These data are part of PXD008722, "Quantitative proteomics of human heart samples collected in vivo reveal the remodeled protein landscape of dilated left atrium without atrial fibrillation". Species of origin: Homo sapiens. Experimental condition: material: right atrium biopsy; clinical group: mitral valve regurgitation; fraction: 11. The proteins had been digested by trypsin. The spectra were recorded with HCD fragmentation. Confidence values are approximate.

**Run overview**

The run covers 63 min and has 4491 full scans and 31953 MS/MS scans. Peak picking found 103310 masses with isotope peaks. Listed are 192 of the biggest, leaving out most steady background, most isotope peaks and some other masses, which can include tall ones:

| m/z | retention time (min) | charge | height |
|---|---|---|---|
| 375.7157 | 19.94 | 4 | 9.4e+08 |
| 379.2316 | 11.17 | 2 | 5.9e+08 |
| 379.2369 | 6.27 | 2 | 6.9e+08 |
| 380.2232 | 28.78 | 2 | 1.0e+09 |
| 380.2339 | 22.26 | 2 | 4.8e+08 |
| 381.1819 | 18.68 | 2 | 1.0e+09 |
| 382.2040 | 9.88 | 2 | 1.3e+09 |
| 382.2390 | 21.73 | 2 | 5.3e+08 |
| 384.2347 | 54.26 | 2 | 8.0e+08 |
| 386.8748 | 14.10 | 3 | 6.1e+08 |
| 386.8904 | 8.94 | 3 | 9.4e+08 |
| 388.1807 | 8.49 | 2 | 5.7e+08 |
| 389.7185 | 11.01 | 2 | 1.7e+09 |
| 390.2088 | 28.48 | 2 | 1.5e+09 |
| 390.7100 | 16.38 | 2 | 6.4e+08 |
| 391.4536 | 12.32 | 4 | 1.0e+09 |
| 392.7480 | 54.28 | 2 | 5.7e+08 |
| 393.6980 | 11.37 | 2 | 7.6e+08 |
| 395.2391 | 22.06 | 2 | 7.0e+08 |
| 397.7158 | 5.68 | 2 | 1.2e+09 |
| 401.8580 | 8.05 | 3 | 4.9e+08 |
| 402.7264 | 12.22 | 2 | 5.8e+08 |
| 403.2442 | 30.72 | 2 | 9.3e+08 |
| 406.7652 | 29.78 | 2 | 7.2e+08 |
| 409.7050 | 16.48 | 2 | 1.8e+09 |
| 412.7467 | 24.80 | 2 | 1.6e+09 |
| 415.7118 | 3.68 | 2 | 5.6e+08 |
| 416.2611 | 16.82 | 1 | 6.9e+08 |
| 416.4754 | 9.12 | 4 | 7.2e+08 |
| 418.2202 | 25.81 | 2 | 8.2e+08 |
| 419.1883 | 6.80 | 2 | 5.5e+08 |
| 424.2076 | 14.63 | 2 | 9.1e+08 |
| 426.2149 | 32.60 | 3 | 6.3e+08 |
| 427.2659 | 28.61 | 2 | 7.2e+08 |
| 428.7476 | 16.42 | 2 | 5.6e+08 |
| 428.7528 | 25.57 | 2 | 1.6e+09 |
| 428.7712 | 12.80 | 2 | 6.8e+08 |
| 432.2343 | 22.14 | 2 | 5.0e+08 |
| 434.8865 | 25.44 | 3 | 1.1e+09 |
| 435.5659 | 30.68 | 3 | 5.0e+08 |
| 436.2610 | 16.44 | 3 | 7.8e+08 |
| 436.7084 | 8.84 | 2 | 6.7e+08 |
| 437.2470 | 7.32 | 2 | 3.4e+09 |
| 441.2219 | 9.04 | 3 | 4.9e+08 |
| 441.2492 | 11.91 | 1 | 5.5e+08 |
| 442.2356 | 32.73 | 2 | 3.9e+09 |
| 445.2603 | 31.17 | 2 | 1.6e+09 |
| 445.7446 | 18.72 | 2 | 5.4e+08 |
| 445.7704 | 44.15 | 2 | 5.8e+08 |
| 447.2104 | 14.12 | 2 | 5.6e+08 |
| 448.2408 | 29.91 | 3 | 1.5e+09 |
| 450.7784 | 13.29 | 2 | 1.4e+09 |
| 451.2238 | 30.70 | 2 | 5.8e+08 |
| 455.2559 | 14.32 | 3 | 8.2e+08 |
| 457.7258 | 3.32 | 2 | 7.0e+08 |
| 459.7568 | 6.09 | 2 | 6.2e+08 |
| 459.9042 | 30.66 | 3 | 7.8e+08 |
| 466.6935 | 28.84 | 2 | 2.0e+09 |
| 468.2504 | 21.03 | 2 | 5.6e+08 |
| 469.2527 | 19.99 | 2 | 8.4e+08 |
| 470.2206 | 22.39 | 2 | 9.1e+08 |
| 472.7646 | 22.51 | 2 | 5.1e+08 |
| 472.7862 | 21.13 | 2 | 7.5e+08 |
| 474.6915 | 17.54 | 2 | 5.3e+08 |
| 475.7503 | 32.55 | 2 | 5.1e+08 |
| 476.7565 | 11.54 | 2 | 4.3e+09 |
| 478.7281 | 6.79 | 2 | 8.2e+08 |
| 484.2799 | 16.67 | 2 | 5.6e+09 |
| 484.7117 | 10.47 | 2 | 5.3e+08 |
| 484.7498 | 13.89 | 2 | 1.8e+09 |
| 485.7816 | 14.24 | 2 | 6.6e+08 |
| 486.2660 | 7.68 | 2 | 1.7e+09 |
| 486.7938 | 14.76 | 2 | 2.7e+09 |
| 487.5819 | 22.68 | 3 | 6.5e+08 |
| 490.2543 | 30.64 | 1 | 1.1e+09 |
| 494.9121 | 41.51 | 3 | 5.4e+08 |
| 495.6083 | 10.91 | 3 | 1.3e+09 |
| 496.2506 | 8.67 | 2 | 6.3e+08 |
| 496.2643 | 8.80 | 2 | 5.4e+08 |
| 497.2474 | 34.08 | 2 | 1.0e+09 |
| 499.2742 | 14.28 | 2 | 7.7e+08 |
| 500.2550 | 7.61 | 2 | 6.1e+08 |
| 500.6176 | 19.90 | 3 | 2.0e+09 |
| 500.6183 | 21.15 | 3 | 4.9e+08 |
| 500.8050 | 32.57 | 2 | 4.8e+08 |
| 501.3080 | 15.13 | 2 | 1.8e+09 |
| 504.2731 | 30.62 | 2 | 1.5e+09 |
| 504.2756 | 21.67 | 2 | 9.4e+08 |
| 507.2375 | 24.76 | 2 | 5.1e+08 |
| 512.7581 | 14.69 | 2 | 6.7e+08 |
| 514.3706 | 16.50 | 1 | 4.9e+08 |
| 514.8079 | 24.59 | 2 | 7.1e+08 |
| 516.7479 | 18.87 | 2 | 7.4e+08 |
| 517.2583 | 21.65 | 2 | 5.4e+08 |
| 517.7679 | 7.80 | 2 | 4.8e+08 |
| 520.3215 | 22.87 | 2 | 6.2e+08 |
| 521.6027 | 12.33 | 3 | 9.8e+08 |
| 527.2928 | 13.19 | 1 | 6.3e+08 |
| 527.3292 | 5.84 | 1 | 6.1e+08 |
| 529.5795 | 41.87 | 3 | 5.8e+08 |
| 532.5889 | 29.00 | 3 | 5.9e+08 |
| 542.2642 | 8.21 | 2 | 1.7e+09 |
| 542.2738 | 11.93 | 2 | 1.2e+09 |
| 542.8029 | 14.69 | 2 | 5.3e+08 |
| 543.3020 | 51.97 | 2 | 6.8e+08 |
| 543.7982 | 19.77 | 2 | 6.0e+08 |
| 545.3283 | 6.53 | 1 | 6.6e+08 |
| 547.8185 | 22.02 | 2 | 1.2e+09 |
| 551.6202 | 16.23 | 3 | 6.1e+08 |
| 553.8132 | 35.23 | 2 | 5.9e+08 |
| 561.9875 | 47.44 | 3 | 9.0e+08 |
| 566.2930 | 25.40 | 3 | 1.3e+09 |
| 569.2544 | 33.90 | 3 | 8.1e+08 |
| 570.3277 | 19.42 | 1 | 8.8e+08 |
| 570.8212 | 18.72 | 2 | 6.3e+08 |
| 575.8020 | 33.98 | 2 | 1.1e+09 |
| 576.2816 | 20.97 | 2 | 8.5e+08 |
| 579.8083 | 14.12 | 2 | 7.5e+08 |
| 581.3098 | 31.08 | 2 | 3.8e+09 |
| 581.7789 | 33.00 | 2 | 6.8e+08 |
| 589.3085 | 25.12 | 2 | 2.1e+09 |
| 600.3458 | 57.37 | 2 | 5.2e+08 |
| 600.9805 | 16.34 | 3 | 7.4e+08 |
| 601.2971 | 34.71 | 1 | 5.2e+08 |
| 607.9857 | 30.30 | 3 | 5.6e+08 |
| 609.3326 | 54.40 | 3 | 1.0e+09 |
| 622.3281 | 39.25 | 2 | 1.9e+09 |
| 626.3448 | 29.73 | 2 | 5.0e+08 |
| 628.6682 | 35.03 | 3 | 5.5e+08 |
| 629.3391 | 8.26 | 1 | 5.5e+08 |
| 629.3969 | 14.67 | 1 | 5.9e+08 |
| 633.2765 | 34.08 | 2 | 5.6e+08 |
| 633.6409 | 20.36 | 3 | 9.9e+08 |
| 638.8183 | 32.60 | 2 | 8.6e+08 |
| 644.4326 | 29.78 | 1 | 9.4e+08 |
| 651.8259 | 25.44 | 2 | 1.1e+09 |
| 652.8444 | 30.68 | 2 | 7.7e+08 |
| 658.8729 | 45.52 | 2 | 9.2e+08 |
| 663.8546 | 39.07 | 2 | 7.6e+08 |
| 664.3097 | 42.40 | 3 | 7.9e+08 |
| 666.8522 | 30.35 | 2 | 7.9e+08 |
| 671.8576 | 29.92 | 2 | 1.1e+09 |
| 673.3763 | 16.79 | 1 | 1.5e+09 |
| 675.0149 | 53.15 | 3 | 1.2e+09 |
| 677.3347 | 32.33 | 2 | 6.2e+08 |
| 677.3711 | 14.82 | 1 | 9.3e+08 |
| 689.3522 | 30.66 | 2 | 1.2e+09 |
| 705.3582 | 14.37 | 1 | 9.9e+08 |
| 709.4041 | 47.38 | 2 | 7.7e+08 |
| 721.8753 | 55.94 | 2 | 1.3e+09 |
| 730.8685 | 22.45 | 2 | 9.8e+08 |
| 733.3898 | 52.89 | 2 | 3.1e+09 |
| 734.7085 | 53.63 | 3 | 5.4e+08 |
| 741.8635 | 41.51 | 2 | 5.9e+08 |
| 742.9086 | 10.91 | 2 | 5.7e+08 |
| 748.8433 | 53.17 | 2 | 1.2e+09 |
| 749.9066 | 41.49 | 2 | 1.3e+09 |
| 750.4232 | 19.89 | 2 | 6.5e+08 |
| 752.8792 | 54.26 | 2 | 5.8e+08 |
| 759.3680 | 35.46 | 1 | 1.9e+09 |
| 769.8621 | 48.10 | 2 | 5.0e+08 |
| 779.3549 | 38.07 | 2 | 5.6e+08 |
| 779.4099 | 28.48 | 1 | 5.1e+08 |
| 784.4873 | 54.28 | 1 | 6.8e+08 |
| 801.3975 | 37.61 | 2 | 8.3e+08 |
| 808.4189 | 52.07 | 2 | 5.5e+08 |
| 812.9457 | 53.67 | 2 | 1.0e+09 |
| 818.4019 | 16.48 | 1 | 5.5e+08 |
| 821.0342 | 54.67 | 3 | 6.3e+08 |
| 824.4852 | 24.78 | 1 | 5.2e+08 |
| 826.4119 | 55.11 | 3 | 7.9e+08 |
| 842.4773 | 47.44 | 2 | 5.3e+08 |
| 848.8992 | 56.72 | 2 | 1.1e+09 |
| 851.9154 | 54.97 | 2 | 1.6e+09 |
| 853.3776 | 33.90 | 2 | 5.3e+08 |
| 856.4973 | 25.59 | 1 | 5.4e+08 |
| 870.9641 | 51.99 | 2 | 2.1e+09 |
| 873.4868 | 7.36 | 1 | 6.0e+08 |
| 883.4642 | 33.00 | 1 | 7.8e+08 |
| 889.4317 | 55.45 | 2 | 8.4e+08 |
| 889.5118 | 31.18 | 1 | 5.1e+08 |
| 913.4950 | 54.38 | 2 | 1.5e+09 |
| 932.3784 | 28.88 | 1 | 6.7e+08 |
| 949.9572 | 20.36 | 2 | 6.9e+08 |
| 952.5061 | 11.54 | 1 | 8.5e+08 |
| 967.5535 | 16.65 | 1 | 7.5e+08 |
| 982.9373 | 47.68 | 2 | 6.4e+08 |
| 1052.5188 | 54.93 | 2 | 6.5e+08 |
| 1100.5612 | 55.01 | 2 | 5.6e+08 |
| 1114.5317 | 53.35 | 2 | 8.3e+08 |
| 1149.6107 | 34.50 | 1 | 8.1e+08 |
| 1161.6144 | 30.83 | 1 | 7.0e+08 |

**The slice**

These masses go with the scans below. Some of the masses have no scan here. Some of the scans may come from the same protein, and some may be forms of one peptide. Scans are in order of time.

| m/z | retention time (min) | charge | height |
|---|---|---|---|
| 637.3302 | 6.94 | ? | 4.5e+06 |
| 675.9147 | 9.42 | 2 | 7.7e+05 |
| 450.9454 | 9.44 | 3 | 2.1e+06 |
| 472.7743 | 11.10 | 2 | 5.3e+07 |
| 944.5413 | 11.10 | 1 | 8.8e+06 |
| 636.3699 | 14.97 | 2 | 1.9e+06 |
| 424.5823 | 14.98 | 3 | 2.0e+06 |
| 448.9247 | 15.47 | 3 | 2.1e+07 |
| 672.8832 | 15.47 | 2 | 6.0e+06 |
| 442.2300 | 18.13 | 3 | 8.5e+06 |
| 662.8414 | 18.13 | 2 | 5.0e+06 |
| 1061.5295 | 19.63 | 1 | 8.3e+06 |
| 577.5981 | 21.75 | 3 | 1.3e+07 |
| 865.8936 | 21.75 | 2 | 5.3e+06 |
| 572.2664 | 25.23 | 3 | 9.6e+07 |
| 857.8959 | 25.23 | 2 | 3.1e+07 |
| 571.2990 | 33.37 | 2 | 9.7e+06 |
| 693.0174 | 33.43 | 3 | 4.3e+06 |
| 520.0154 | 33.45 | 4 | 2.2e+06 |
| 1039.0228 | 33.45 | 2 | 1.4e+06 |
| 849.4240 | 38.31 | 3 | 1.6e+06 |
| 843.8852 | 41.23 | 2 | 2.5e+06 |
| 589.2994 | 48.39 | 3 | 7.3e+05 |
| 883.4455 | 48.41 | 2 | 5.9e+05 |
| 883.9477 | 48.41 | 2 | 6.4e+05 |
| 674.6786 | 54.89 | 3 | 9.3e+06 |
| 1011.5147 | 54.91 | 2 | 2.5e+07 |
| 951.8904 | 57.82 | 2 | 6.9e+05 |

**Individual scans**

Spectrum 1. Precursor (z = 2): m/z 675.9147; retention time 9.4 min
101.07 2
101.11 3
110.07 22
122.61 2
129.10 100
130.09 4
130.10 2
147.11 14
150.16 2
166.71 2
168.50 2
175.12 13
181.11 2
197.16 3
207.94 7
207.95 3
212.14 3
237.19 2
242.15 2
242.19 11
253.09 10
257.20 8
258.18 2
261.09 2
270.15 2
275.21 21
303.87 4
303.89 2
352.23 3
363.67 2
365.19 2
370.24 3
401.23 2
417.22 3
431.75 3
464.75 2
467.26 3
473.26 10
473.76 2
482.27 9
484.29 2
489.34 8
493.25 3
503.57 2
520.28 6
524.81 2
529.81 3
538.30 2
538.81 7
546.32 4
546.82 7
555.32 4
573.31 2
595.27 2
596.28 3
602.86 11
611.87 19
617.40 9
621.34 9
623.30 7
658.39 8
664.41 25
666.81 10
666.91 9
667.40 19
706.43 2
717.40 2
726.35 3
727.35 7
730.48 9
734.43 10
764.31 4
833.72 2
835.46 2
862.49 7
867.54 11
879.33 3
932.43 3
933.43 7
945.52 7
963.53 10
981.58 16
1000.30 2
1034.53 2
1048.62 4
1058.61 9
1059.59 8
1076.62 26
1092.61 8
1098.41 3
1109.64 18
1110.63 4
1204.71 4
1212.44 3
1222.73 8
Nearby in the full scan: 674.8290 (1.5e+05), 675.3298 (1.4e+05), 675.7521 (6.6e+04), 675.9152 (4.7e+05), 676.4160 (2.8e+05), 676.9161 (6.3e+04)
Top hit: KIQNHIQTLKK
Confidence: firm, 99%
Other contenders: none
Protein: Dystrophin (DMD, P11532)
Marked peaks:
imm. Q	101.07
a1	101.11
imm. H	110.07
y1-H2O	129.10
y1-NH3	130.09
y1	147.11
int IQ	242.15
b2	242.19
y2-H2O	257.20
y2-NH3	258.18
y2	275.21
b3-H2O	352.23
int NHI	365.19
b3	370.24
b7²⁺	431.75
b4-NH3	467.26
b8-H2O²⁺	473.26
b8-NH3²⁺	473.76
b8²⁺	482.27
b4	484.29
y4	489.34
int IQNH	493.25
b9-H2O²⁺	529.81
b9²⁺	538.81
y9-H2O²⁺	546.32
y9-NH3²⁺	546.82
y9²⁺	555.32
b10²⁺	602.86
y10²⁺	611.87
y5	617.40
b5	621.34
parent-H2O²⁺	666.91
parent-NH3²⁺	667.40
a6	706.43
b6-NH3	717.40
y6	730.48
b6	734.43
b7	862.49
y7	867.54
b8-H2O	945.52
b8	963.53
y8	981.58
a9	1048.62
b9-H2O	1058.61
b9-NH3	1059.59
b9	1076.62
y9-NH3	1092.61
y9	1109.64
b10	1204.71
y10	1222.73

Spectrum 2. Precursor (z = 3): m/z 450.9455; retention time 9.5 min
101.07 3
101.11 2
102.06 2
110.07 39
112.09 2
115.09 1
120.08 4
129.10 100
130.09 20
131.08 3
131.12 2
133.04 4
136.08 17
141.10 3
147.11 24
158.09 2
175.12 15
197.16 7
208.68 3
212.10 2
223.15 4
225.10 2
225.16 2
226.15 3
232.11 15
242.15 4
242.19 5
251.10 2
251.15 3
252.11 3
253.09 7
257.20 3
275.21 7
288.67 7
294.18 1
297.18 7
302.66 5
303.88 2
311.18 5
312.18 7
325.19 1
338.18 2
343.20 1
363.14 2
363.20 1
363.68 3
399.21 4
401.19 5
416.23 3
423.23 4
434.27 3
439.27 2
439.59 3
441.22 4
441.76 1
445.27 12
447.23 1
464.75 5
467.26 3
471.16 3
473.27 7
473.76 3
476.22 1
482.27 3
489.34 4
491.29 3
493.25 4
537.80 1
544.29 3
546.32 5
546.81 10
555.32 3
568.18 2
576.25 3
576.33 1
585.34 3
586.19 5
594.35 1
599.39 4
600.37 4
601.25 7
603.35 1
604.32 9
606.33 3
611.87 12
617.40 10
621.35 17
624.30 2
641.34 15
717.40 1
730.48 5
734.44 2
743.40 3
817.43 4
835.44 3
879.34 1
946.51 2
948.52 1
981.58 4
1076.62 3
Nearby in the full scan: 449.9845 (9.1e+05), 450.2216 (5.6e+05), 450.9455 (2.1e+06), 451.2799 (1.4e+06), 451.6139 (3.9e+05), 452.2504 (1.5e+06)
Same neutral mass as scan 1, in a different charge state and at about the same time. Recurring here: that scan's y1, y2, y4, y5, y6, y8, y9²⁺ and y10²⁺.
Top hit: KIQNHIQTLKK
Confidence: firm, 99%
Other contenders: none
Protein: Dystrophin (DMD, P11532)
Marked peaks:
imm. Q	101.07
a1	101.11
imm. H	110.07
y1-H2O	129.10
y1-NH3	130.09
y1	147.11
int HI-CO	223.15
b2-NH3	225.16
int IQ	242.15
b2	242.19
int HI	251.15
int NH	252.11
y2-H2O	257.20
y2	275.21
b5-NH3²⁺	302.66
b5²⁺	311.18
int IQT-H2O	325.19
int IQT	343.20
b7-NH3²⁺	423.23
y7²⁺	434.27
parent-NH3³⁺	445.27
b4-NH3	467.26
b8-H2O²⁺	473.27
b8-NH3²⁺	473.76
b8²⁺	482.27
y4	489.34
y8²⁺	491.29
int IQNH	493.25
y9-H2O²⁺	546.32
y9-NH3²⁺	546.81
y9²⁺	555.32
b10-NH3²⁺	594.35
y5-H2O	599.39
y5-NH3	600.37
y10-NH3²⁺	603.35
b5-NH3	604.32
y10²⁺	611.87
y5	617.40
b5	621.35
b6-NH3	717.40
y6	730.48
b6	734.44
b8-NH3	946.51
y8	981.58
b9	1076.62

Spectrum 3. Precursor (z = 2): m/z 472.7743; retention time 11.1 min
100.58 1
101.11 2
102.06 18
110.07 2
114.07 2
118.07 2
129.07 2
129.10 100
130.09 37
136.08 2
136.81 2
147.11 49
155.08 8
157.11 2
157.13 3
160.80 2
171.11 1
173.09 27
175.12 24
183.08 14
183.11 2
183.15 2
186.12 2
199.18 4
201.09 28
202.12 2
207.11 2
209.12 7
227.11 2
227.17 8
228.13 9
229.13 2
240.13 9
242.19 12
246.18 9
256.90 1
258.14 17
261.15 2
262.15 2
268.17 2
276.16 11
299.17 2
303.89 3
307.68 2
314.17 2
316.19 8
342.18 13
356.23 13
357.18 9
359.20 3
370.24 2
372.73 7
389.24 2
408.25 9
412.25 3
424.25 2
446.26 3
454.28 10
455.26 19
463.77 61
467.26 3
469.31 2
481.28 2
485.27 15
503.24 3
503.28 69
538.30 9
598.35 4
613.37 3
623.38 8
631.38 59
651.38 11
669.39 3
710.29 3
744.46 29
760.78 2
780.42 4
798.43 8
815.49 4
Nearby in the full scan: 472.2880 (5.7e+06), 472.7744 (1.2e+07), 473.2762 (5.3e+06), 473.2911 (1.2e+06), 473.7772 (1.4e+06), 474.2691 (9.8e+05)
Top hit: EALKGGLEK
Confidence: firm, 99%
Other contenders: none
Protein: Dystrophin (DMD, P11532)
Marked peaks:
imm. K	101.11
a1	102.06
y1-H2O	129.10
y1-NH3	130.09
y1	147.11
int GL	171.11
a2	173.09
b2-H2O	183.08
int KG	186.12
b2	201.09
int GGL	228.13
int LK	242.19
y2-H2O	258.14
y2	276.16
y6-NH3²⁺	307.68
b3	314.17
y6²⁺	316.19
int LKGG	356.23
int GGLE	357.18
int ALKG	370.24
y7²⁺	372.73
y3	389.24
y8²⁺	408.25
b4-H2O	424.25
y4	446.26
parent-H2O²⁺	463.77
b5-H2O	481.28
y5-H2O	485.27
y5	503.28
b6-H2O	538.30
y6-H2O	613.37
y6	631.38
b7-H2O	651.38
b7	669.39
y7	744.46
b8-H2O	780.42
b8	798.43
y8	815.49

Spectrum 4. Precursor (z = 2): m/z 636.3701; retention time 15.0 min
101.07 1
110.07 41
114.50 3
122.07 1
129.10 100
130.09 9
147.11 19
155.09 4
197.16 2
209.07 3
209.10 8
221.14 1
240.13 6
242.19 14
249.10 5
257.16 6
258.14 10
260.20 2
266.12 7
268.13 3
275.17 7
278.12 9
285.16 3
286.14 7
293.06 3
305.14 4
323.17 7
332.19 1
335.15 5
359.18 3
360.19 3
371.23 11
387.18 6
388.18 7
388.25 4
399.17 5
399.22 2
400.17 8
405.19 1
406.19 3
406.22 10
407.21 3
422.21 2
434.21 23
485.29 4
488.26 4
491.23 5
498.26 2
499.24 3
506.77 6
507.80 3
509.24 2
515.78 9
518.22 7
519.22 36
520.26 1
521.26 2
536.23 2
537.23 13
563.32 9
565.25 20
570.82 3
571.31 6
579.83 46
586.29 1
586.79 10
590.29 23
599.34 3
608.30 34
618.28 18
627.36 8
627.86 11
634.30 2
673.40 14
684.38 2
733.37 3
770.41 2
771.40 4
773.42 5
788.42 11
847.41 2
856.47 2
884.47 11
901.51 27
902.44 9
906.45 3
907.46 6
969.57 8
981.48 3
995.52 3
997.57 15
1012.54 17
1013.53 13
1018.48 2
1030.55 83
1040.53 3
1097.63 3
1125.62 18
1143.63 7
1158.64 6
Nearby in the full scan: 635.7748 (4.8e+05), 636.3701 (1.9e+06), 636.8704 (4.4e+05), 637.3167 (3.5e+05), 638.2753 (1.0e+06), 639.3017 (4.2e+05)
Top hit: IKEIDRELQK
Confidence: firm, 99%
Other contenders: none
Protein: Dystrophin (DMD, P11532)
Marked peaks:
imm. Q	101.07
y1-H2O	129.10
y1-NH3	130.09
y1	147.11
b2	242.19
y2-H2O	257.16
y2-NH3	258.14
y2	275.17
b3	371.23
y3	388.25
y8-H2O²⁺	506.77
y8²⁺	515.78
b9²⁺	563.32
y9-H2O²⁺	570.82
y9-NH3²⁺	571.31
y9²⁺	579.83
b5	599.34
parent-H2O²⁺	627.36
parent-NH3²⁺	627.86
y5	673.40
y6-H2O	770.41
y6-NH3	771.40
y6	788.42
y7	901.51
a8	969.57
b8	997.57
y8-H2O	1012.54
y8-NH3	1013.53
y8	1030.55
a9	1097.63
b9	1125.62
y9	1158.64

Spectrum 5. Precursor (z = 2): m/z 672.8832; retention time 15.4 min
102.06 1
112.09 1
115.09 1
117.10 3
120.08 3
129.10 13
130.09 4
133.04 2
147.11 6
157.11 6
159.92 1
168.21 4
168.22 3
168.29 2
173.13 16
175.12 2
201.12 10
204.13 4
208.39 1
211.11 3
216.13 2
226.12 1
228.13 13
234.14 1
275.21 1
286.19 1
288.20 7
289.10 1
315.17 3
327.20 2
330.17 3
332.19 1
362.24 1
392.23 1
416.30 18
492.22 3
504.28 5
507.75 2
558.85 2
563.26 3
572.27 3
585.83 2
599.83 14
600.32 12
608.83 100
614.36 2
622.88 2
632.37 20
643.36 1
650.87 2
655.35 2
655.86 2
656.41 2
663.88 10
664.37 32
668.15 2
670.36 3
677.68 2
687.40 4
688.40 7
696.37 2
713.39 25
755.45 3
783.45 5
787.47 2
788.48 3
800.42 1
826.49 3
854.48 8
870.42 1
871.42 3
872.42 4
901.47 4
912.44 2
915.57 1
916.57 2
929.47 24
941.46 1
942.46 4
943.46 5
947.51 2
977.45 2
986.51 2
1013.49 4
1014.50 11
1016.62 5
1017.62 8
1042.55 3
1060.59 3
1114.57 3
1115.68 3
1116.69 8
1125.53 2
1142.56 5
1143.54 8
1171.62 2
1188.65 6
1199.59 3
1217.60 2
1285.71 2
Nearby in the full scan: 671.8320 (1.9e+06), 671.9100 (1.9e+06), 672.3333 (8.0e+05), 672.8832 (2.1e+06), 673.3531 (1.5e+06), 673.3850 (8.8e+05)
Top hit: RQITVDSEIRK
Confidence: firm, 99%
Other contenders: none
Protein: Dystrophin (DMD, P11532)
Marked peaks:
imm. E	102.06
imm. R-NH3	112.09
y1-H2O	129.10
y1-NH3	130.09
y1	147.11
y2-NH3	286.19
int SEI	330.17
y3	416.30
y10-H2O²⁺	585.83
b10²⁺	599.83
y5-H2O	614.36
y5	632.37
parent-H2O²⁺	663.88
parent-NH3²⁺	664.37
b6-NH3	696.37
b6	713.39
b7	800.42
a8	901.47
b8-NH3	912.44
b8	929.47
y8	947.51
b9	1042.55
y9	1060.59
y10-NH3	1171.62
y10	1188.65

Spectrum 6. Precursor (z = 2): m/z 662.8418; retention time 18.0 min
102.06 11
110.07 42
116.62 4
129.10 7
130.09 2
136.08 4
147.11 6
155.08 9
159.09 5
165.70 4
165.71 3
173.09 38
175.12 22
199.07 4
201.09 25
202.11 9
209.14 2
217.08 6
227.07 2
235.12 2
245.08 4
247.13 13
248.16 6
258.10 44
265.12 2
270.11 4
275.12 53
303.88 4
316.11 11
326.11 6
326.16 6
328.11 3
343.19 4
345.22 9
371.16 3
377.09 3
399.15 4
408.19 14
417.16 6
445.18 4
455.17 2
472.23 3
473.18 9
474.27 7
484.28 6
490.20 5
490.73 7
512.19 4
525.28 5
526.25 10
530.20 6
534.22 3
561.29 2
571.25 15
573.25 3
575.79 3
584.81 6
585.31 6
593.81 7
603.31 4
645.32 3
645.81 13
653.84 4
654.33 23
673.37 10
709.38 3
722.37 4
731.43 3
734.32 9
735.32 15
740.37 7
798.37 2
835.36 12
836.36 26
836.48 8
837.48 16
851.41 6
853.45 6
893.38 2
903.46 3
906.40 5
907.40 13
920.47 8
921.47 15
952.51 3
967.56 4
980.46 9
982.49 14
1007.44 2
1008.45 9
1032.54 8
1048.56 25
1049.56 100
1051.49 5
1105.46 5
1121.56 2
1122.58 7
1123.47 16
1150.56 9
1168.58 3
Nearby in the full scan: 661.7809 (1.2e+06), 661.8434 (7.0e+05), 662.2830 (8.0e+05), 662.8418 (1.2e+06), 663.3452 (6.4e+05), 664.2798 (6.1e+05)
Top hit: WRELHEEAVR
Confidence: firm, 99%
Other contenders: none
Protein: Dystrophin (DMD, P11532)
Marked peaks:
imm. E	102.06
imm. H	110.07
imm. W	159.09
y1	175.12
b2-NH3	326.16
b2	343.19
y3	345.22
b3	472.23
y4	474.27
b7²⁺	490.73
b8²⁺	526.25
y9-NH3²⁺	561.29
b9²⁺	575.79
b4	585.31
y5	603.31
parent-H2O²⁺	653.84
parent-NH3²⁺	654.33
b5	722.37
y6	740.37
b6	851.41
y7	853.45
b7	980.46
y8	982.49
b8	1051.49
y9-NH3	1121.56
b9	1150.56

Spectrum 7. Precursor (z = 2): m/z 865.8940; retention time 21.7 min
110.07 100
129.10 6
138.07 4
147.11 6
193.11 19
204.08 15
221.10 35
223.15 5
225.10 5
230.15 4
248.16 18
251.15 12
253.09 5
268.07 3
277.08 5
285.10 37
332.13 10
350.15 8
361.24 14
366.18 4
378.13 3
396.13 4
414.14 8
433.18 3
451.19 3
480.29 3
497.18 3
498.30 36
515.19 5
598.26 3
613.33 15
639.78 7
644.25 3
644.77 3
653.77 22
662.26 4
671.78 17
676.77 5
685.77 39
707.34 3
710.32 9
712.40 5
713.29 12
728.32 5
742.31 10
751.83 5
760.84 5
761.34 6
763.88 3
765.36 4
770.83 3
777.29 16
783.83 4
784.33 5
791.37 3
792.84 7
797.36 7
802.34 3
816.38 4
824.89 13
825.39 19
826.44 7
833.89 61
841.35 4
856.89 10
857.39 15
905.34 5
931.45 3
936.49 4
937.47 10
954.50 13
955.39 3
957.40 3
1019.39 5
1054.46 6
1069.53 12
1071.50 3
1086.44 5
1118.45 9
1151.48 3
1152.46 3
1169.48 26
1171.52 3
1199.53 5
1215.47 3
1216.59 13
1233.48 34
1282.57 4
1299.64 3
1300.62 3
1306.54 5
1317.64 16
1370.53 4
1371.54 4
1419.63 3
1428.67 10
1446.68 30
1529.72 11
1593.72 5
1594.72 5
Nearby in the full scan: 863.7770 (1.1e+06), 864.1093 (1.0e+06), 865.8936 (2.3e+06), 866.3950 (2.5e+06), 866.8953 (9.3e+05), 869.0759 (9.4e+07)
Top hit: HM(ox)ETFDQNVDHITK
Confidence: firm, 99%
Other contenders: none
Protein: Dystrophin (DMD, P11532)
Marked peaks:
imm. H	110.07
y1-H2O	129.10
y1	147.11
b2-CH4SO	221.10
int HI-CO	223.15
int DH-CO	225.10
y2-H2O	230.15
y2	248.16
int HI	251.15
int DH	253.09
int M(ox)E	277.08
b2	285.10
b3-CH4SO	350.15
y3	361.24
int DHI	366.18
int M(ox)ET	378.13
b3-H2O	396.13
b3	414.14
b4-CH4SO	451.19
y4-H2O	480.29
b4-H2O	497.18
y4	498.30
b4	515.19
b5-CH4SO	598.26
y5	613.33
b5-H2O	644.25
b5	662.26
b11-H2O²⁺	676.77
b11²⁺	685.77
y6	712.40
b6-CH4SO	713.29
b12²⁺	742.31
y13-CH4SO²⁺	765.36
b6	777.29
b13-H2O²⁺	783.83
b13-NH3²⁺	784.33
b13²⁺	792.84
y13²⁺	797.36
y7	826.44
parent-CH4SO²⁺	833.89
b7-CH4SO	841.35
parent-H2O²⁺	856.89
parent-NH3²⁺	857.39
b7	905.34
y8-H2O	936.49
y8-NH3	937.47
y8	954.50
b8-CH4SO	955.39
b8	1019.39
b9-CH4SO	1054.46
y9	1069.53
b9	1118.45
b10-CH4SO	1169.48
b10-H2O	1215.47
y10	1216.59
b10	1233.48
y11-H2O	1299.64
y11-NH3	1300.62
b11-CH4SO	1306.54
y11	1317.64
b11	1370.53
b11 iso1	1371.54
b12-CH4SO	1419.63
y12-H2O	1428.67
y12	1446.68
y13-CH4SO	1529.72
y13	1593.72
y13 iso1	1594.72

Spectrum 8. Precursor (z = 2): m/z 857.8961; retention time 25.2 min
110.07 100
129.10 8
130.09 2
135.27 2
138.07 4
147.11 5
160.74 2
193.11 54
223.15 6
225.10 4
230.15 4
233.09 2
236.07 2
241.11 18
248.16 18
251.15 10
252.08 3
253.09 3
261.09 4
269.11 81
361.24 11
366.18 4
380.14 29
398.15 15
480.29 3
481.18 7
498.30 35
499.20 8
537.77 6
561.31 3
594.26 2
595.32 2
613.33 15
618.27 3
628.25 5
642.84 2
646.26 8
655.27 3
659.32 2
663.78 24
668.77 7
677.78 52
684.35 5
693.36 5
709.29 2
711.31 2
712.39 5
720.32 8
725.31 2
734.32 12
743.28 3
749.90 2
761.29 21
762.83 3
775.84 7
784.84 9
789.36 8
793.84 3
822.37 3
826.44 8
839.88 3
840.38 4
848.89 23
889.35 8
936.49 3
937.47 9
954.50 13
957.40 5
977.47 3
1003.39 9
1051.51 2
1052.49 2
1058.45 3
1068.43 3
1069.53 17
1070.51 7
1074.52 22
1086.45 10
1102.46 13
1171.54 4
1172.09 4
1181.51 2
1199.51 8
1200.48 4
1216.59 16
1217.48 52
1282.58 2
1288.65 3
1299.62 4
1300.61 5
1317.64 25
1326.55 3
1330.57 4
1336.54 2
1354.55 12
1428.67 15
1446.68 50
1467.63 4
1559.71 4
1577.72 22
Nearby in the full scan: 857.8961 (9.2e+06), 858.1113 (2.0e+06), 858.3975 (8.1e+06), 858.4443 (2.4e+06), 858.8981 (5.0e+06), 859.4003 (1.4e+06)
Relative to scan 7, the neutral mass is about 16.00 Da lighter. Recurring here: that scan's y5, y6, y7, y8, y9, y10, y11 and y12. Moved by the same mass: that scan's b2 to 269.11, b3 to 398.15, b4 to 499.20, b5 to 646.26, b6 to 761.29.
Top hit: HMETFDQNVDHITK
Confidence: firm, 99%
Other contenders: none
Protein: Dystrophin (DMD, P11532)
Marked peaks:
imm. H	110.07
y1-H2O	129.10
y1-NH3	130.09
y1	147.11
int HI-CO	223.15
int DH-CO	225.10
y2-H2O	230.15
int ME-CO	233.09
a2	241.11
y2	248.16
int HI	251.15
int DH	253.09
int ME	261.09
b2	269.11
y3	361.24
int DHI	366.18
b3-H2O	380.14
b3	398.15
y4-H2O	480.29
b4-H2O	481.18
y4	498.30
b4	499.20
y5-H2O	595.32
y5	613.33
a5	618.27
b5-H2O	628.25
b5	646.26
y11²⁺	659.32
b11-H2O²⁺	668.77
b11²⁺	677.78
y6	712.39
b12-H2O²⁺	725.31
b12²⁺	734.32
b6-H2O	743.28
b6	761.29
b13-H2O²⁺	775.84
b13²⁺	784.84
y13²⁺	789.36
y7	826.44
parent-H2O²⁺	848.89
b7	889.35
y8-H2O	936.49
y8-NH3	937.47
y8	954.50
b8	1003.39
y9-H2O	1051.51
y9-NH3	1052.49
y9	1069.53
b9	1102.46
y10	1216.59
b10	1217.48
y11-H2O	1299.62
y11-NH3	1300.61
y11	1317.64
a11	1326.55
b11-H2O	1336.54
b11	1354.55
y12-H2O	1428.67
y12	1446.68
b12	1467.63
y13-H2O	1559.71
y13	1577.72

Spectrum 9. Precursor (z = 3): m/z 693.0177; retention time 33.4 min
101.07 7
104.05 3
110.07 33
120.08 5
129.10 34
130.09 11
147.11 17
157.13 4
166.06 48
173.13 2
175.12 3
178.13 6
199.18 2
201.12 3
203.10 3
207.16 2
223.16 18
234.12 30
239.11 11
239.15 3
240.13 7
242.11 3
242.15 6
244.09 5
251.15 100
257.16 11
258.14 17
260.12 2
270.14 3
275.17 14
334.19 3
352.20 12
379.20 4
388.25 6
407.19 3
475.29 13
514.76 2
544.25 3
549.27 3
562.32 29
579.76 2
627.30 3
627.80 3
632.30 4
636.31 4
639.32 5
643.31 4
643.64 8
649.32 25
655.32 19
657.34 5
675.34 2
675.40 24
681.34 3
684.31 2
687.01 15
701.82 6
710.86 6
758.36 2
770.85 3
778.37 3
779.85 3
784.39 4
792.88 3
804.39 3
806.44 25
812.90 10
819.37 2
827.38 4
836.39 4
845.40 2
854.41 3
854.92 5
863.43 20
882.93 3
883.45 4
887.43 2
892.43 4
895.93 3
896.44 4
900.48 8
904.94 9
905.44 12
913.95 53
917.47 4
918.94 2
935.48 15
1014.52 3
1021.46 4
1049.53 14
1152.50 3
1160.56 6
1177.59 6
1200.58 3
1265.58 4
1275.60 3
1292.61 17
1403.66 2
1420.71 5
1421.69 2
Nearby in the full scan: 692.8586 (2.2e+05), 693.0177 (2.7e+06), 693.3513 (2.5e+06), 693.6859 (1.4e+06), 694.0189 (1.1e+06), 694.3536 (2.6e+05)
Top hit: IHTTGFKDQNEMLSSLQK
Confidence: firm, 99%
Other contenders: none
Protein: Dystrophin (DMD, P11532)
Marked peaks:
imm. Q	101.07
imm. M	104.05
imm. H	110.07
imm. F	120.08
y1-H2O	129.10
y1-NH3	130.09
y1	147.11
int LS-CO	173.13
int LS	201.12
int TT	203.10
a2	223.16
int HT	239.11
int TTG-H2O	242.11
int LQ	242.15
int DQ	244.09
b2	251.15
y2-H2O	257.16
y2-NH3	258.14
int TTG	260.12
y2	275.17
b3-H2O	334.19
b3	352.20
y3	388.25
int TTGF	407.19
y4	475.29
b9²⁺	514.76
y5	562.32
b11-H2O²⁺	627.30
b11-NH3²⁺	627.80
b11²⁺	636.31
b6-H2O	639.32
y17³⁺	655.32
b6	657.34
y6	675.40
parent-H2O³⁺	687.01
b12²⁺	701.82
y12²⁺	710.86
b13²⁺	758.36
y13²⁺	784.39
b14-H2O²⁺	792.88
y14-NH3²⁺	804.39
y7	806.44
y14²⁺	812.90
b15-H2O²⁺	836.39
b15²⁺	845.40
y15-H2O²⁺	854.41
y15-NH3²⁺	854.92
y15²⁺	863.43
y16-H2O²⁺	904.94
y16-NH3²⁺	905.44
y16²⁺	913.95
y8-H2O	917.47
y8	935.48
y9	1049.53
y10-NH3	1160.56
y10	1177.59
y11-NH3	1275.60
y11	1292.61
y12	1420.71

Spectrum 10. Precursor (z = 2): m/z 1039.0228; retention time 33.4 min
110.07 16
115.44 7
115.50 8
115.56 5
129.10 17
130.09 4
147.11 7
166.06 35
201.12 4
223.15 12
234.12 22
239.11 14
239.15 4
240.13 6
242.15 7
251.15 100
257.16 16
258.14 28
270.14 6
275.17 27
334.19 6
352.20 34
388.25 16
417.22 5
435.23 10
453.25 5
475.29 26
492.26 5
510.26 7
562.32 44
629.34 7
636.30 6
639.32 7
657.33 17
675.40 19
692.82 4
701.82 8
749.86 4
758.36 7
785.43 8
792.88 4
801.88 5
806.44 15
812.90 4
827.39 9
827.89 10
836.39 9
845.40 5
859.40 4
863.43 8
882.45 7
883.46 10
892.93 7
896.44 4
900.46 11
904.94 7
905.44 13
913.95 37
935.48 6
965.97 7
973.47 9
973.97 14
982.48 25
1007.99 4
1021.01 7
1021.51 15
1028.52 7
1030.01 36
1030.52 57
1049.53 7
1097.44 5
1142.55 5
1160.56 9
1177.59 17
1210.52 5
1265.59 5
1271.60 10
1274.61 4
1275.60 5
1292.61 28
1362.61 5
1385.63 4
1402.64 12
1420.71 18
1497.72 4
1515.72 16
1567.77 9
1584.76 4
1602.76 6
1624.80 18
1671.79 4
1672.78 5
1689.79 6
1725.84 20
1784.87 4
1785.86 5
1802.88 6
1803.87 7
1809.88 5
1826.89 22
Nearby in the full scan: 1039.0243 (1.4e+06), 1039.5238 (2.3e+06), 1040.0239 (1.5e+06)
Same neutral mass as scan 9, at another charge and at about the same time. The peaks in common include that scan's y8, y9, y10, y11, y12, y14²⁺, y15²⁺ and y16²⁺.
Top hit: IHTTGFKDQNEMLSSLQK
Confidence: firm, 99%
Other contenders: none
Protein: Dystrophin (DMD, P11532)
Marked peaks:
imm. H	110.07
y1-H2O	129.10
y1-NH3	130.09
y1	147.11
int LS	201.12
a2	223.15
int HT	239.11
int LQ	242.15
b2	251.15
y2-H2O	257.16
y2-NH3	258.14
y2	275.17
b3-H2O	334.19
b3	352.20
y3	388.25
b4-H2O	435.23
b4	453.25
y4	475.29
b5-H2O	492.26
b5	510.26
y5	562.32
a6	629.34
b11²⁺	636.30
b6-H2O	639.32
b6	657.33
y6	675.40
b12-H2O²⁺	692.82
b12²⁺	701.82
b13-NH3²⁺	749.86
b13²⁺	758.36
b7	785.43
b14-H2O²⁺	792.88
b14²⁺	801.88
y7	806.44
y14²⁺	812.90
b15-H2O²⁺	836.39
b15²⁺	845.40
y15²⁺	863.43
b8-H2O	882.45
b16-H2O²⁺	892.93
b8	900.46
y16-H2O²⁺	904.94
y16-NH3²⁺	905.44
y16²⁺	913.95
y8	935.48
b17²⁺	965.97
y17-H2O²⁺	973.47
y17-NH3²⁺	973.97
y17²⁺	982.48
b9	1028.52
parent-H2O²⁺	1030.01
parent-NH3²⁺	1030.52
y9	1049.53
b10	1142.55
y10-NH3	1160.56
y10	1177.59
b11	1271.60
y11-H2O	1274.61
y11-H2O iso1	1275.60
y11	1292.61
b12	1402.64
y12	1420.71
b13-H2O	1497.72
b13	1515.72
y13	1567.77
b14-H2O	1584.76
b14	1602.76
y14	1624.80
b15-H2O	1671.79
b15-H2O iso1	1672.78
b15	1689.79
y15	1725.84
b16-H2O	1784.87
b16-H2O iso1	1785.86
b16	1802.88
b16 iso1	1803.87
y16	1826.89

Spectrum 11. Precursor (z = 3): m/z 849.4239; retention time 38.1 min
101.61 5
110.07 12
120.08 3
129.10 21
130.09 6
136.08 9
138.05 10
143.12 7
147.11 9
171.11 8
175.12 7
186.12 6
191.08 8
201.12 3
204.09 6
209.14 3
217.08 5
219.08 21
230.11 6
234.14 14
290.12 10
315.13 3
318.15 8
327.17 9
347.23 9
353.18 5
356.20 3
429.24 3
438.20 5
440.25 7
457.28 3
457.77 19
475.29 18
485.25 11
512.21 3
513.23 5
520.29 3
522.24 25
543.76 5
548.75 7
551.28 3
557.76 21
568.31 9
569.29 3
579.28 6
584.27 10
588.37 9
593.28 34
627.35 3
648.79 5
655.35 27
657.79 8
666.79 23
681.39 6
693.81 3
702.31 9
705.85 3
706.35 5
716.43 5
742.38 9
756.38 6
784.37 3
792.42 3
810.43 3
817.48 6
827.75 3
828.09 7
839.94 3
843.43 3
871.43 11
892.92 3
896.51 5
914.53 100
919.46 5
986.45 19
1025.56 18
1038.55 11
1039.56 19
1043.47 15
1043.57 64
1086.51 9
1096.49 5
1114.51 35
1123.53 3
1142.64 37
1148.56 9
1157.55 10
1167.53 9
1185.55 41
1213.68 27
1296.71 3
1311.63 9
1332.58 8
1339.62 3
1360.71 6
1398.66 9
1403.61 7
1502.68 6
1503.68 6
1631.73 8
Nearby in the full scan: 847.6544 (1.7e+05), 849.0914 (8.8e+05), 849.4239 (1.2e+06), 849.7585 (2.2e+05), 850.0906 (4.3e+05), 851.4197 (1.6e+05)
Top hit: RQAEGLSEDGAAM(ox)AVEPTQIQLSK picked at isotope +1
Confidence: firm, 99%
Other contenders: none
Protein: Dystrophin (DMD, P11532)
Marked peaks:
y1-H2O	129.10
y1-NH3	130.09
int GL-CO	143.12
y1	147.11
int GL	171.11
int AM(ox)-CO	191.08
int LS	201.12
int SE	217.08
int AM(ox)	219.08
int TQ	230.11
y2	234.14
int AAM(ox)	290.12
int DGAA	315.13
int M(ox)AV	318.15
int PTQ	327.17
y3	347.23
b3	356.20
int PTQI	440.25
y4-H2O	457.28
y8²⁺	457.77
y4	475.29
b4	485.25
b10-H2O²⁺	513.23
b10²⁺	522.24
b11-H2O²⁺	548.75
b11²⁺	557.76
int PTQIQ	568.31
b12-H2O²⁺	584.27
y5	588.37
b12²⁺	593.28
a6	627.35
b6	655.35
b13-H2O²⁺	657.79
b13²⁺	666.79
b14²⁺	702.31
y6	716.43
b7	742.38
y7	817.48
parent-CH4SO³⁺	827.75
parent-CH4SO³⁺ iso1	828.09
a8	843.43
b8	871.43
y8-H2O	896.51
y8	914.53
b9	986.45
y9-H2O	1025.56
b10	1043.47
y9	1043.57
a11	1086.51
b11-H2O	1096.49
b11	1114.51
y10	1142.64
a12	1157.55
b12-H2O	1167.53
b12	1185.55
y11	1213.68
y12-CH4SO	1296.71
b13	1332.58
b14-CH4SO	1339.62
y12	1360.71
b14	1403.61
b15	1502.68
b15 iso1	1503.68
b16	1631.73

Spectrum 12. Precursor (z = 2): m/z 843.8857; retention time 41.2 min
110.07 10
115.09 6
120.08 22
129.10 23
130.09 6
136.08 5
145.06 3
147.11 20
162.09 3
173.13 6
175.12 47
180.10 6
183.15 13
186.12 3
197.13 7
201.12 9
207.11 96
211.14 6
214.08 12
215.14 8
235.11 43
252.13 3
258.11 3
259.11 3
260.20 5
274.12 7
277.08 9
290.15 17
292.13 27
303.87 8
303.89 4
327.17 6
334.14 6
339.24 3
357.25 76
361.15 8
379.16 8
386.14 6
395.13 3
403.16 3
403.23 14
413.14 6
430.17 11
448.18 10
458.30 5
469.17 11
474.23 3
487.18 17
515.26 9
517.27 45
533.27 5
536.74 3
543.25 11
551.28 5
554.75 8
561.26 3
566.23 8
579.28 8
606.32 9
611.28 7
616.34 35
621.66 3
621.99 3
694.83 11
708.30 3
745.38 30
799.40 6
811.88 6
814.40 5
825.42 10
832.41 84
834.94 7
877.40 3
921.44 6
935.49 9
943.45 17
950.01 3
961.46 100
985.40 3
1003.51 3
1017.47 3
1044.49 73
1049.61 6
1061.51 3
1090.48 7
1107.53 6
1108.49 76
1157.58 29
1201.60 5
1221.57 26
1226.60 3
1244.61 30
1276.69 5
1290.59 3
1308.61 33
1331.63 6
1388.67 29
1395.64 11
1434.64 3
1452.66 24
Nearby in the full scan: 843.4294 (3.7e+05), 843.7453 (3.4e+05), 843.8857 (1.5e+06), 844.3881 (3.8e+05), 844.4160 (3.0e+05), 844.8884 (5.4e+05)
Top hit: SFGSSLM(ox)ESEVNLDR
Confidence: firm, 99%
Other contenders: none
Protein: Dystrophin (DMD, P11532)
Marked peaks:
imm. F	120.08
int GS	145.06
int SL-CO	173.13
y1	175.12
int SL	201.12
a2	207.11
b2	235.11
b3-H2O	274.12
int M(ox)E	277.08
y2	290.15
b3	292.13
b4-H2O	361.15
b4	379.16
y3	403.23
b5-H2O	448.18
y4	517.27
y9²⁺	554.75
b6-H2O	561.26
y5	616.34
b7-H2O	708.30
y6	745.38
parent-CH4SO²⁺	811.88
y7-H2O	814.40
y7	832.41
y8-H2O	943.45
y8	961.46
y9-CH4SO	1044.49
y9-H2O	1090.48
y9	1108.49
y10-CH4SO	1157.58
y10	1221.57
y11-CH4SO	1244.61
y11-H2O	1290.59
y11	1308.61
y13-CH4SO	1388.67
y12	1395.64
y13-H2O	1434.64
y13	1452.66

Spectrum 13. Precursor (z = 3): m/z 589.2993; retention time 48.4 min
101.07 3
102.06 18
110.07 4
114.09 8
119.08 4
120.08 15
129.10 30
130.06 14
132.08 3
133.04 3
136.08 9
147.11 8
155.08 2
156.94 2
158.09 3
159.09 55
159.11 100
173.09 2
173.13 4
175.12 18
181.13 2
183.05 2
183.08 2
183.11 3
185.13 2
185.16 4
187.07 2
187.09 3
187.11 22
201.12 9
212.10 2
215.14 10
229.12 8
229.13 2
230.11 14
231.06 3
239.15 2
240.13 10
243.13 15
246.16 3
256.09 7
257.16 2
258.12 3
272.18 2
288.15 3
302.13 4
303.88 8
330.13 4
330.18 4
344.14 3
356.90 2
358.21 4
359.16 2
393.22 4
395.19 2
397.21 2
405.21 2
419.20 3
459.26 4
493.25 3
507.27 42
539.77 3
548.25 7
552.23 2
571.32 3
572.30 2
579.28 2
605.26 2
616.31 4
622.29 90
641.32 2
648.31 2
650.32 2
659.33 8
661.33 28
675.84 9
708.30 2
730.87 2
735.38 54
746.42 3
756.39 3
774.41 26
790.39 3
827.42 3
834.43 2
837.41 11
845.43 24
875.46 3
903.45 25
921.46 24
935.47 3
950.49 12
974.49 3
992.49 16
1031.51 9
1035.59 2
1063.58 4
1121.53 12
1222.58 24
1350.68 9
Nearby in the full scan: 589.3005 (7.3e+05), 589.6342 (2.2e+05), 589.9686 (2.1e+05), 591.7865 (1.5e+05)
Top hit: SVTQKTEAWLDNFAR
Confidence: firm, 99%
Other contenders: none
Protein: Dystrophin (DMD, P11532)
Marked peaks:
imm. Q	101.07
imm. E	102.06
imm. F	120.08
y1-NH3	158.09
imm. W	159.09
a2	159.11
int VT-CO	173.13
y1	175.12
int VT-H2O	183.11
b2	187.11
int VT	201.12
int TQ-H2O	212.10
int LD	229.12
y2-NH3	229.13
int TQ	230.11
y2	246.16
int QK	257.16
int AW	258.12
b3	288.15
int TEA	302.13
int TQK	358.21
y3	393.22
int TQKT	459.26
y4	507.27
y5-NH3	605.26
y5	622.29
y11²⁺	675.84
y12-H2O²⁺	730.87
y6	735.38
b7-H2O	756.39
y13²⁺	790.39
b8-H2O	827.42
b8	845.43
y7	921.46
y8	992.49
b9	1031.51
y9	1121.53
y10	1222.58
y11	1350.68

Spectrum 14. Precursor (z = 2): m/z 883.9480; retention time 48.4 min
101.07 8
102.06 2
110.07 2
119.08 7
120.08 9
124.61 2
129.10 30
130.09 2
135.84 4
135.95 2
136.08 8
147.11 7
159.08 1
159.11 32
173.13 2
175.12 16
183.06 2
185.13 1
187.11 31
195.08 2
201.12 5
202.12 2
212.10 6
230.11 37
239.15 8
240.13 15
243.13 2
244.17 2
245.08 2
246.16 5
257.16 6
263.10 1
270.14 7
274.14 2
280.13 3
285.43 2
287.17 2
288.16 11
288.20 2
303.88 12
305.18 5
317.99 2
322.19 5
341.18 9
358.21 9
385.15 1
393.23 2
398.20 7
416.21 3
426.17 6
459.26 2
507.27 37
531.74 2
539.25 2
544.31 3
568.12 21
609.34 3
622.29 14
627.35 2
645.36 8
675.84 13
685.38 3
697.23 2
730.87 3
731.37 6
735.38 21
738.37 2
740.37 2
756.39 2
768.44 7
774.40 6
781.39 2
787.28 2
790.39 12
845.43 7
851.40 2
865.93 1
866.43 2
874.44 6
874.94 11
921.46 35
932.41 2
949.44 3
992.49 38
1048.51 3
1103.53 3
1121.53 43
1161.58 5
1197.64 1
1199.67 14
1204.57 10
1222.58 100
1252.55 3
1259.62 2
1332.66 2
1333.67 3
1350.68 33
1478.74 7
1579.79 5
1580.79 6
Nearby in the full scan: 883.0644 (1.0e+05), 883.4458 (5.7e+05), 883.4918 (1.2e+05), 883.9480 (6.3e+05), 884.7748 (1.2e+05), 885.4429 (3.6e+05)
Top hit: SVTQKTEAWLDNFAR picked at isotope +1
Confidence: firm, 99%
Other contenders: none
Protein: Dystrophin (DMD, P11532)
Marked peaks:
imm. Q	101.07
imm. E	102.06
imm. F	120.08
a2	159.11
int VT-CO	173.13
y1	175.12
b2	187.11
int VT	201.12
int TQ-CO	202.12
int TQ-H2O	212.10
int TQ	230.11
y2	246.16
int QK	257.16
b3-H2O	270.14
b3	288.16
int TQK	358.21
y3	393.23
b4-H2O	398.20
b4	416.21
int TQKT	459.26
y4	507.27
b5	544.31
y5	622.29
b6-H2O	627.35
b6	645.36
y11²⁺	675.84
y12-H2O²⁺	730.87
y12-NH3²⁺	731.37
y6	735.38
b7-H2O	756.39
b7	774.40
y13-H2O²⁺	781.39
y13²⁺	790.39
b8	845.43
parent-H2O²⁺	874.44
parent-H2O²⁺ iso1	874.94
y7	921.46
y8	992.49
y9-H2O	1103.53
y9	1121.53
y10-H2O	1204.57
y10	1222.58
b11	1259.62
y11-H2O	1332.66
y11-H2O iso1	1333.67
y11	1350.68
y12	1478.74
y13	1579.79
y13 iso1	1580.79

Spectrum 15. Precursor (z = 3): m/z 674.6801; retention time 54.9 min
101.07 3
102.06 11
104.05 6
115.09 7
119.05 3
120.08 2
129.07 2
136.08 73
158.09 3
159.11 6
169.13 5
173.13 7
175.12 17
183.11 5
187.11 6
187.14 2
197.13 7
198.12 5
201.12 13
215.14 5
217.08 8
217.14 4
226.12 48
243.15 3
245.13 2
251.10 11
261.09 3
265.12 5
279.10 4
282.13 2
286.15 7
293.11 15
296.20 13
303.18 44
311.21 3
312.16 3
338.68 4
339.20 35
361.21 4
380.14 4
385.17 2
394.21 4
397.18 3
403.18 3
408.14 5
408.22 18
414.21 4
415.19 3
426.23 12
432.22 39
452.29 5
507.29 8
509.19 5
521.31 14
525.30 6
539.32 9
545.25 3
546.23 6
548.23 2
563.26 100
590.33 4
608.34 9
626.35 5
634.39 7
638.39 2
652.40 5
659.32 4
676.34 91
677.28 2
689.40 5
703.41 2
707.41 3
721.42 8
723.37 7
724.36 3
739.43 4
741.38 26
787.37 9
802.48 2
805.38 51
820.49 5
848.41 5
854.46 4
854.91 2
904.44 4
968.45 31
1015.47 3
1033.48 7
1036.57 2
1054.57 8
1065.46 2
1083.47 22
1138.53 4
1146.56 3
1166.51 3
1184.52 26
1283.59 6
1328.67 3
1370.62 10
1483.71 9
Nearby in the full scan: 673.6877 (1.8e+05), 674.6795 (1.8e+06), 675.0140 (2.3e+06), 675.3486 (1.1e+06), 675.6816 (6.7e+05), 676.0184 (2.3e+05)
Top hit: LSIPQLSVTDYEIMEQR
Confidence: firm, 99%
Other contenders: none
Protein: Dystrophin (DMD, P11532)
Marked peaks:
imm. Q	101.07
imm. E	102.06
imm. M	104.05
imm. Y	136.08
y1-NH3	158.09
int SV-CO	159.11
a2	173.13
y1	175.12
b2-H2O	183.11
int SV	187.11
int PQ-CO	198.12
b2	201.12
int TD	217.08
int IM-CO	217.14
int PQ	226.12
int IM	245.13
int DY-CO	251.10
int ME	261.09
int YE-CO	265.12
int DY	279.10
y4²⁺	282.13
y2-NH3	286.15
int YE	293.11
b3-H2O	296.20
y2	303.18
y5²⁺	338.68
int IPQ	339.20
int TDY	380.14
int SVTD	403.18
int DYE	408.14
y3-H2O	414.21
y3-NH3	415.19
int SIPQ	426.23
y3	432.22
int IPQL	452.29
int TDYE	509.19
b5-H2O	521.31
int PQLSV	525.30
b5	539.32
y4-H2O	545.25
y4-NH3	546.23
y4	563.26
int PQLSVT	626.35
b6-H2O	634.39
b6	652.40
y5-NH3	659.32
y5	676.34
b7-H2O	721.42
b7	739.43
y6-H2O	787.37
y6	805.38
b8-H2O	820.49
y14²⁺	854.91
y7	968.45
b10-H2O	1036.57
b10	1054.57
y8-H2O	1065.46
y8	1083.47
y9-H2O	1166.51
y9	1184.52
y10	1283.59
b12-H2O	1328.67
y11	1370.62
y12	1483.71

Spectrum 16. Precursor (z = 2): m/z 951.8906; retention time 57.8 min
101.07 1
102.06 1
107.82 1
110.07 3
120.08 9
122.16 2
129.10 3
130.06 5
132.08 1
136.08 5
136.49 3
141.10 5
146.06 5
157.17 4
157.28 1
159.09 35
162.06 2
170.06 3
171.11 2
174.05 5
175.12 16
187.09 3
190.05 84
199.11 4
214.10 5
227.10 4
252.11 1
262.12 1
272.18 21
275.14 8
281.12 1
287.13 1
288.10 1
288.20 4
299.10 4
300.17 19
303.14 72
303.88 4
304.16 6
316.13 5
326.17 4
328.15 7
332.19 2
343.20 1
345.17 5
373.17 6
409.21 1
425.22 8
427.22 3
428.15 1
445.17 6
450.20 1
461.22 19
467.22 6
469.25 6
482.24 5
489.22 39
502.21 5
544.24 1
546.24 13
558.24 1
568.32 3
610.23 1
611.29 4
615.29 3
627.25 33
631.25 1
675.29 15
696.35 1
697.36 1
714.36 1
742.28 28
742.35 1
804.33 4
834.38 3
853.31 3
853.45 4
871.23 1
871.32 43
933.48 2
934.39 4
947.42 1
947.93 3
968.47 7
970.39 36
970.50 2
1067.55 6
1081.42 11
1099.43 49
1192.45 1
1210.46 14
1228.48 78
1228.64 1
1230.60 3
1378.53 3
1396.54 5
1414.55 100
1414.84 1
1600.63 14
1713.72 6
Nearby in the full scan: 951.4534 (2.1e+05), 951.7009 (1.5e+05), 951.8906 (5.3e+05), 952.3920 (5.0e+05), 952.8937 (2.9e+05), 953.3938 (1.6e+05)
Top hit: (ac)-M(ox)LWWEEVEDC(cam)YER
Confidence: firm, 99%
Other contenders: none
Protein: Dystrophin (DMD, P11532)
Marked peaks:
imm. E	102.06
imm. Y	136.08
imm. W	159.09
a1	162.06
y1	175.12
b1	190.05
int LW-CO	272.18
a2	275.14
y2-NH3	287.13
int LW	300.17
b2	303.14
y2	304.16
int WE	316.13
int WW-CO	345.17
int WW	373.17
b3-CH4SO	425.22
int WEE	445.17
y3-NH3	450.20
a3	461.22
y3	467.22
b3	489.22
int WWE	502.21
int WEEV	544.24
y4-NH3	610.23
b4-CH4SO	611.29
int LWWE	615.29
y4	627.25
int WWEE	631.25
b4	675.29
y5	742.28
b5	804.33
y6-H2O	853.31
y6	871.32
y7	970.39
y8-H2O	1081.42
y8	1099.43
y9-H2O	1210.46
y9	1228.48
y10-H2O	1396.54
y10	1414.55
y11	1600.63
y12	1713.72

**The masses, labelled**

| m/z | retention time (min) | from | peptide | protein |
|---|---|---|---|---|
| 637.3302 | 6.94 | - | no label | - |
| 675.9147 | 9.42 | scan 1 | KIQNHIQTLKK | DMD |
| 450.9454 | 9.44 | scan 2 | KIQNHIQTLKK | DMD |
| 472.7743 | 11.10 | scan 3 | EALKGGLEK | DMD |
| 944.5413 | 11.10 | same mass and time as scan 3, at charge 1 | EALKGGLEK | DMD |
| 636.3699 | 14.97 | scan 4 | IKEIDRELQK | DMD |
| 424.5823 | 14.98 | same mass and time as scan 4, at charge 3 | IKEIDRELQK | DMD |
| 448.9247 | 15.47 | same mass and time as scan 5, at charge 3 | RQITVDSEIRK | DMD |
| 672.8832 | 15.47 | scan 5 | RQITVDSEIRK | DMD |
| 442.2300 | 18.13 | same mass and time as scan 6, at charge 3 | WRELHEEAVR | DMD |
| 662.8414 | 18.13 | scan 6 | WRELHEEAVR | DMD |
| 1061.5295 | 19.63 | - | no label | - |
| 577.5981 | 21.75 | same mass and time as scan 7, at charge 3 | HM(ox)ETFDQNVDHITK | DMD |
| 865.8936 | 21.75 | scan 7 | HM(ox)ETFDQNVDHITK | DMD |
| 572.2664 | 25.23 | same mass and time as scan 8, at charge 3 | HMETFDQNVDHITK | DMD |
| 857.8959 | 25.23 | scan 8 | HMETFDQNVDHITK | DMD |
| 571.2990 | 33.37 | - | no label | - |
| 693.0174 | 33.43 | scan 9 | IHTTGFKDQNEMLSSLQK | DMD |
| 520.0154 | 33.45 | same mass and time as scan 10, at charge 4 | IHTTGFKDQNEMLSSLQK | DMD |
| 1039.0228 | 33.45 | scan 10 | IHTTGFKDQNEMLSSLQK | DMD |
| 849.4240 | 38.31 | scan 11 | RQAEGLSEDGAAM(ox)AVEPTQIQLSK picked at isotope +1 | DMD |
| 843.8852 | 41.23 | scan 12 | SFGSSLM(ox)ESEVNLDR | DMD |
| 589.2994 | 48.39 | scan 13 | SVTQKTEAWLDNFAR | DMD |
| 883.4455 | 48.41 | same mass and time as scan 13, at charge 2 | SVTQKTEAWLDNFAR | DMD |
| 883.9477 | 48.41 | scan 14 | SVTQKTEAWLDNFAR picked at isotope +1 | DMD |
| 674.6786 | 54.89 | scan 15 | LSIPQLSVTDYEIMEQR | DMD |
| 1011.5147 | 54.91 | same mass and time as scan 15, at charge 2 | LSIPQLSVTDYEIMEQR | DMD |
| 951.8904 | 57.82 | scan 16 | (ac)-M(ox)LWWEEVEDC(cam)YER | DMD |

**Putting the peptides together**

- Scans 1, 2, 3, 4, 5, 6, 7, 8, 9, 10, 11, 12, 13, 14, 15 and 16: 12 peptides of Dystrophin (DMD, P11532). These scans cover residues 1-13, 329-343, 585-602, 635-649, 712-722, 962-978, 1052-1062, 1150-1158, 1351-1360, 1680-1693, 1912-1921 and 1931-1954 of its 3685 residues.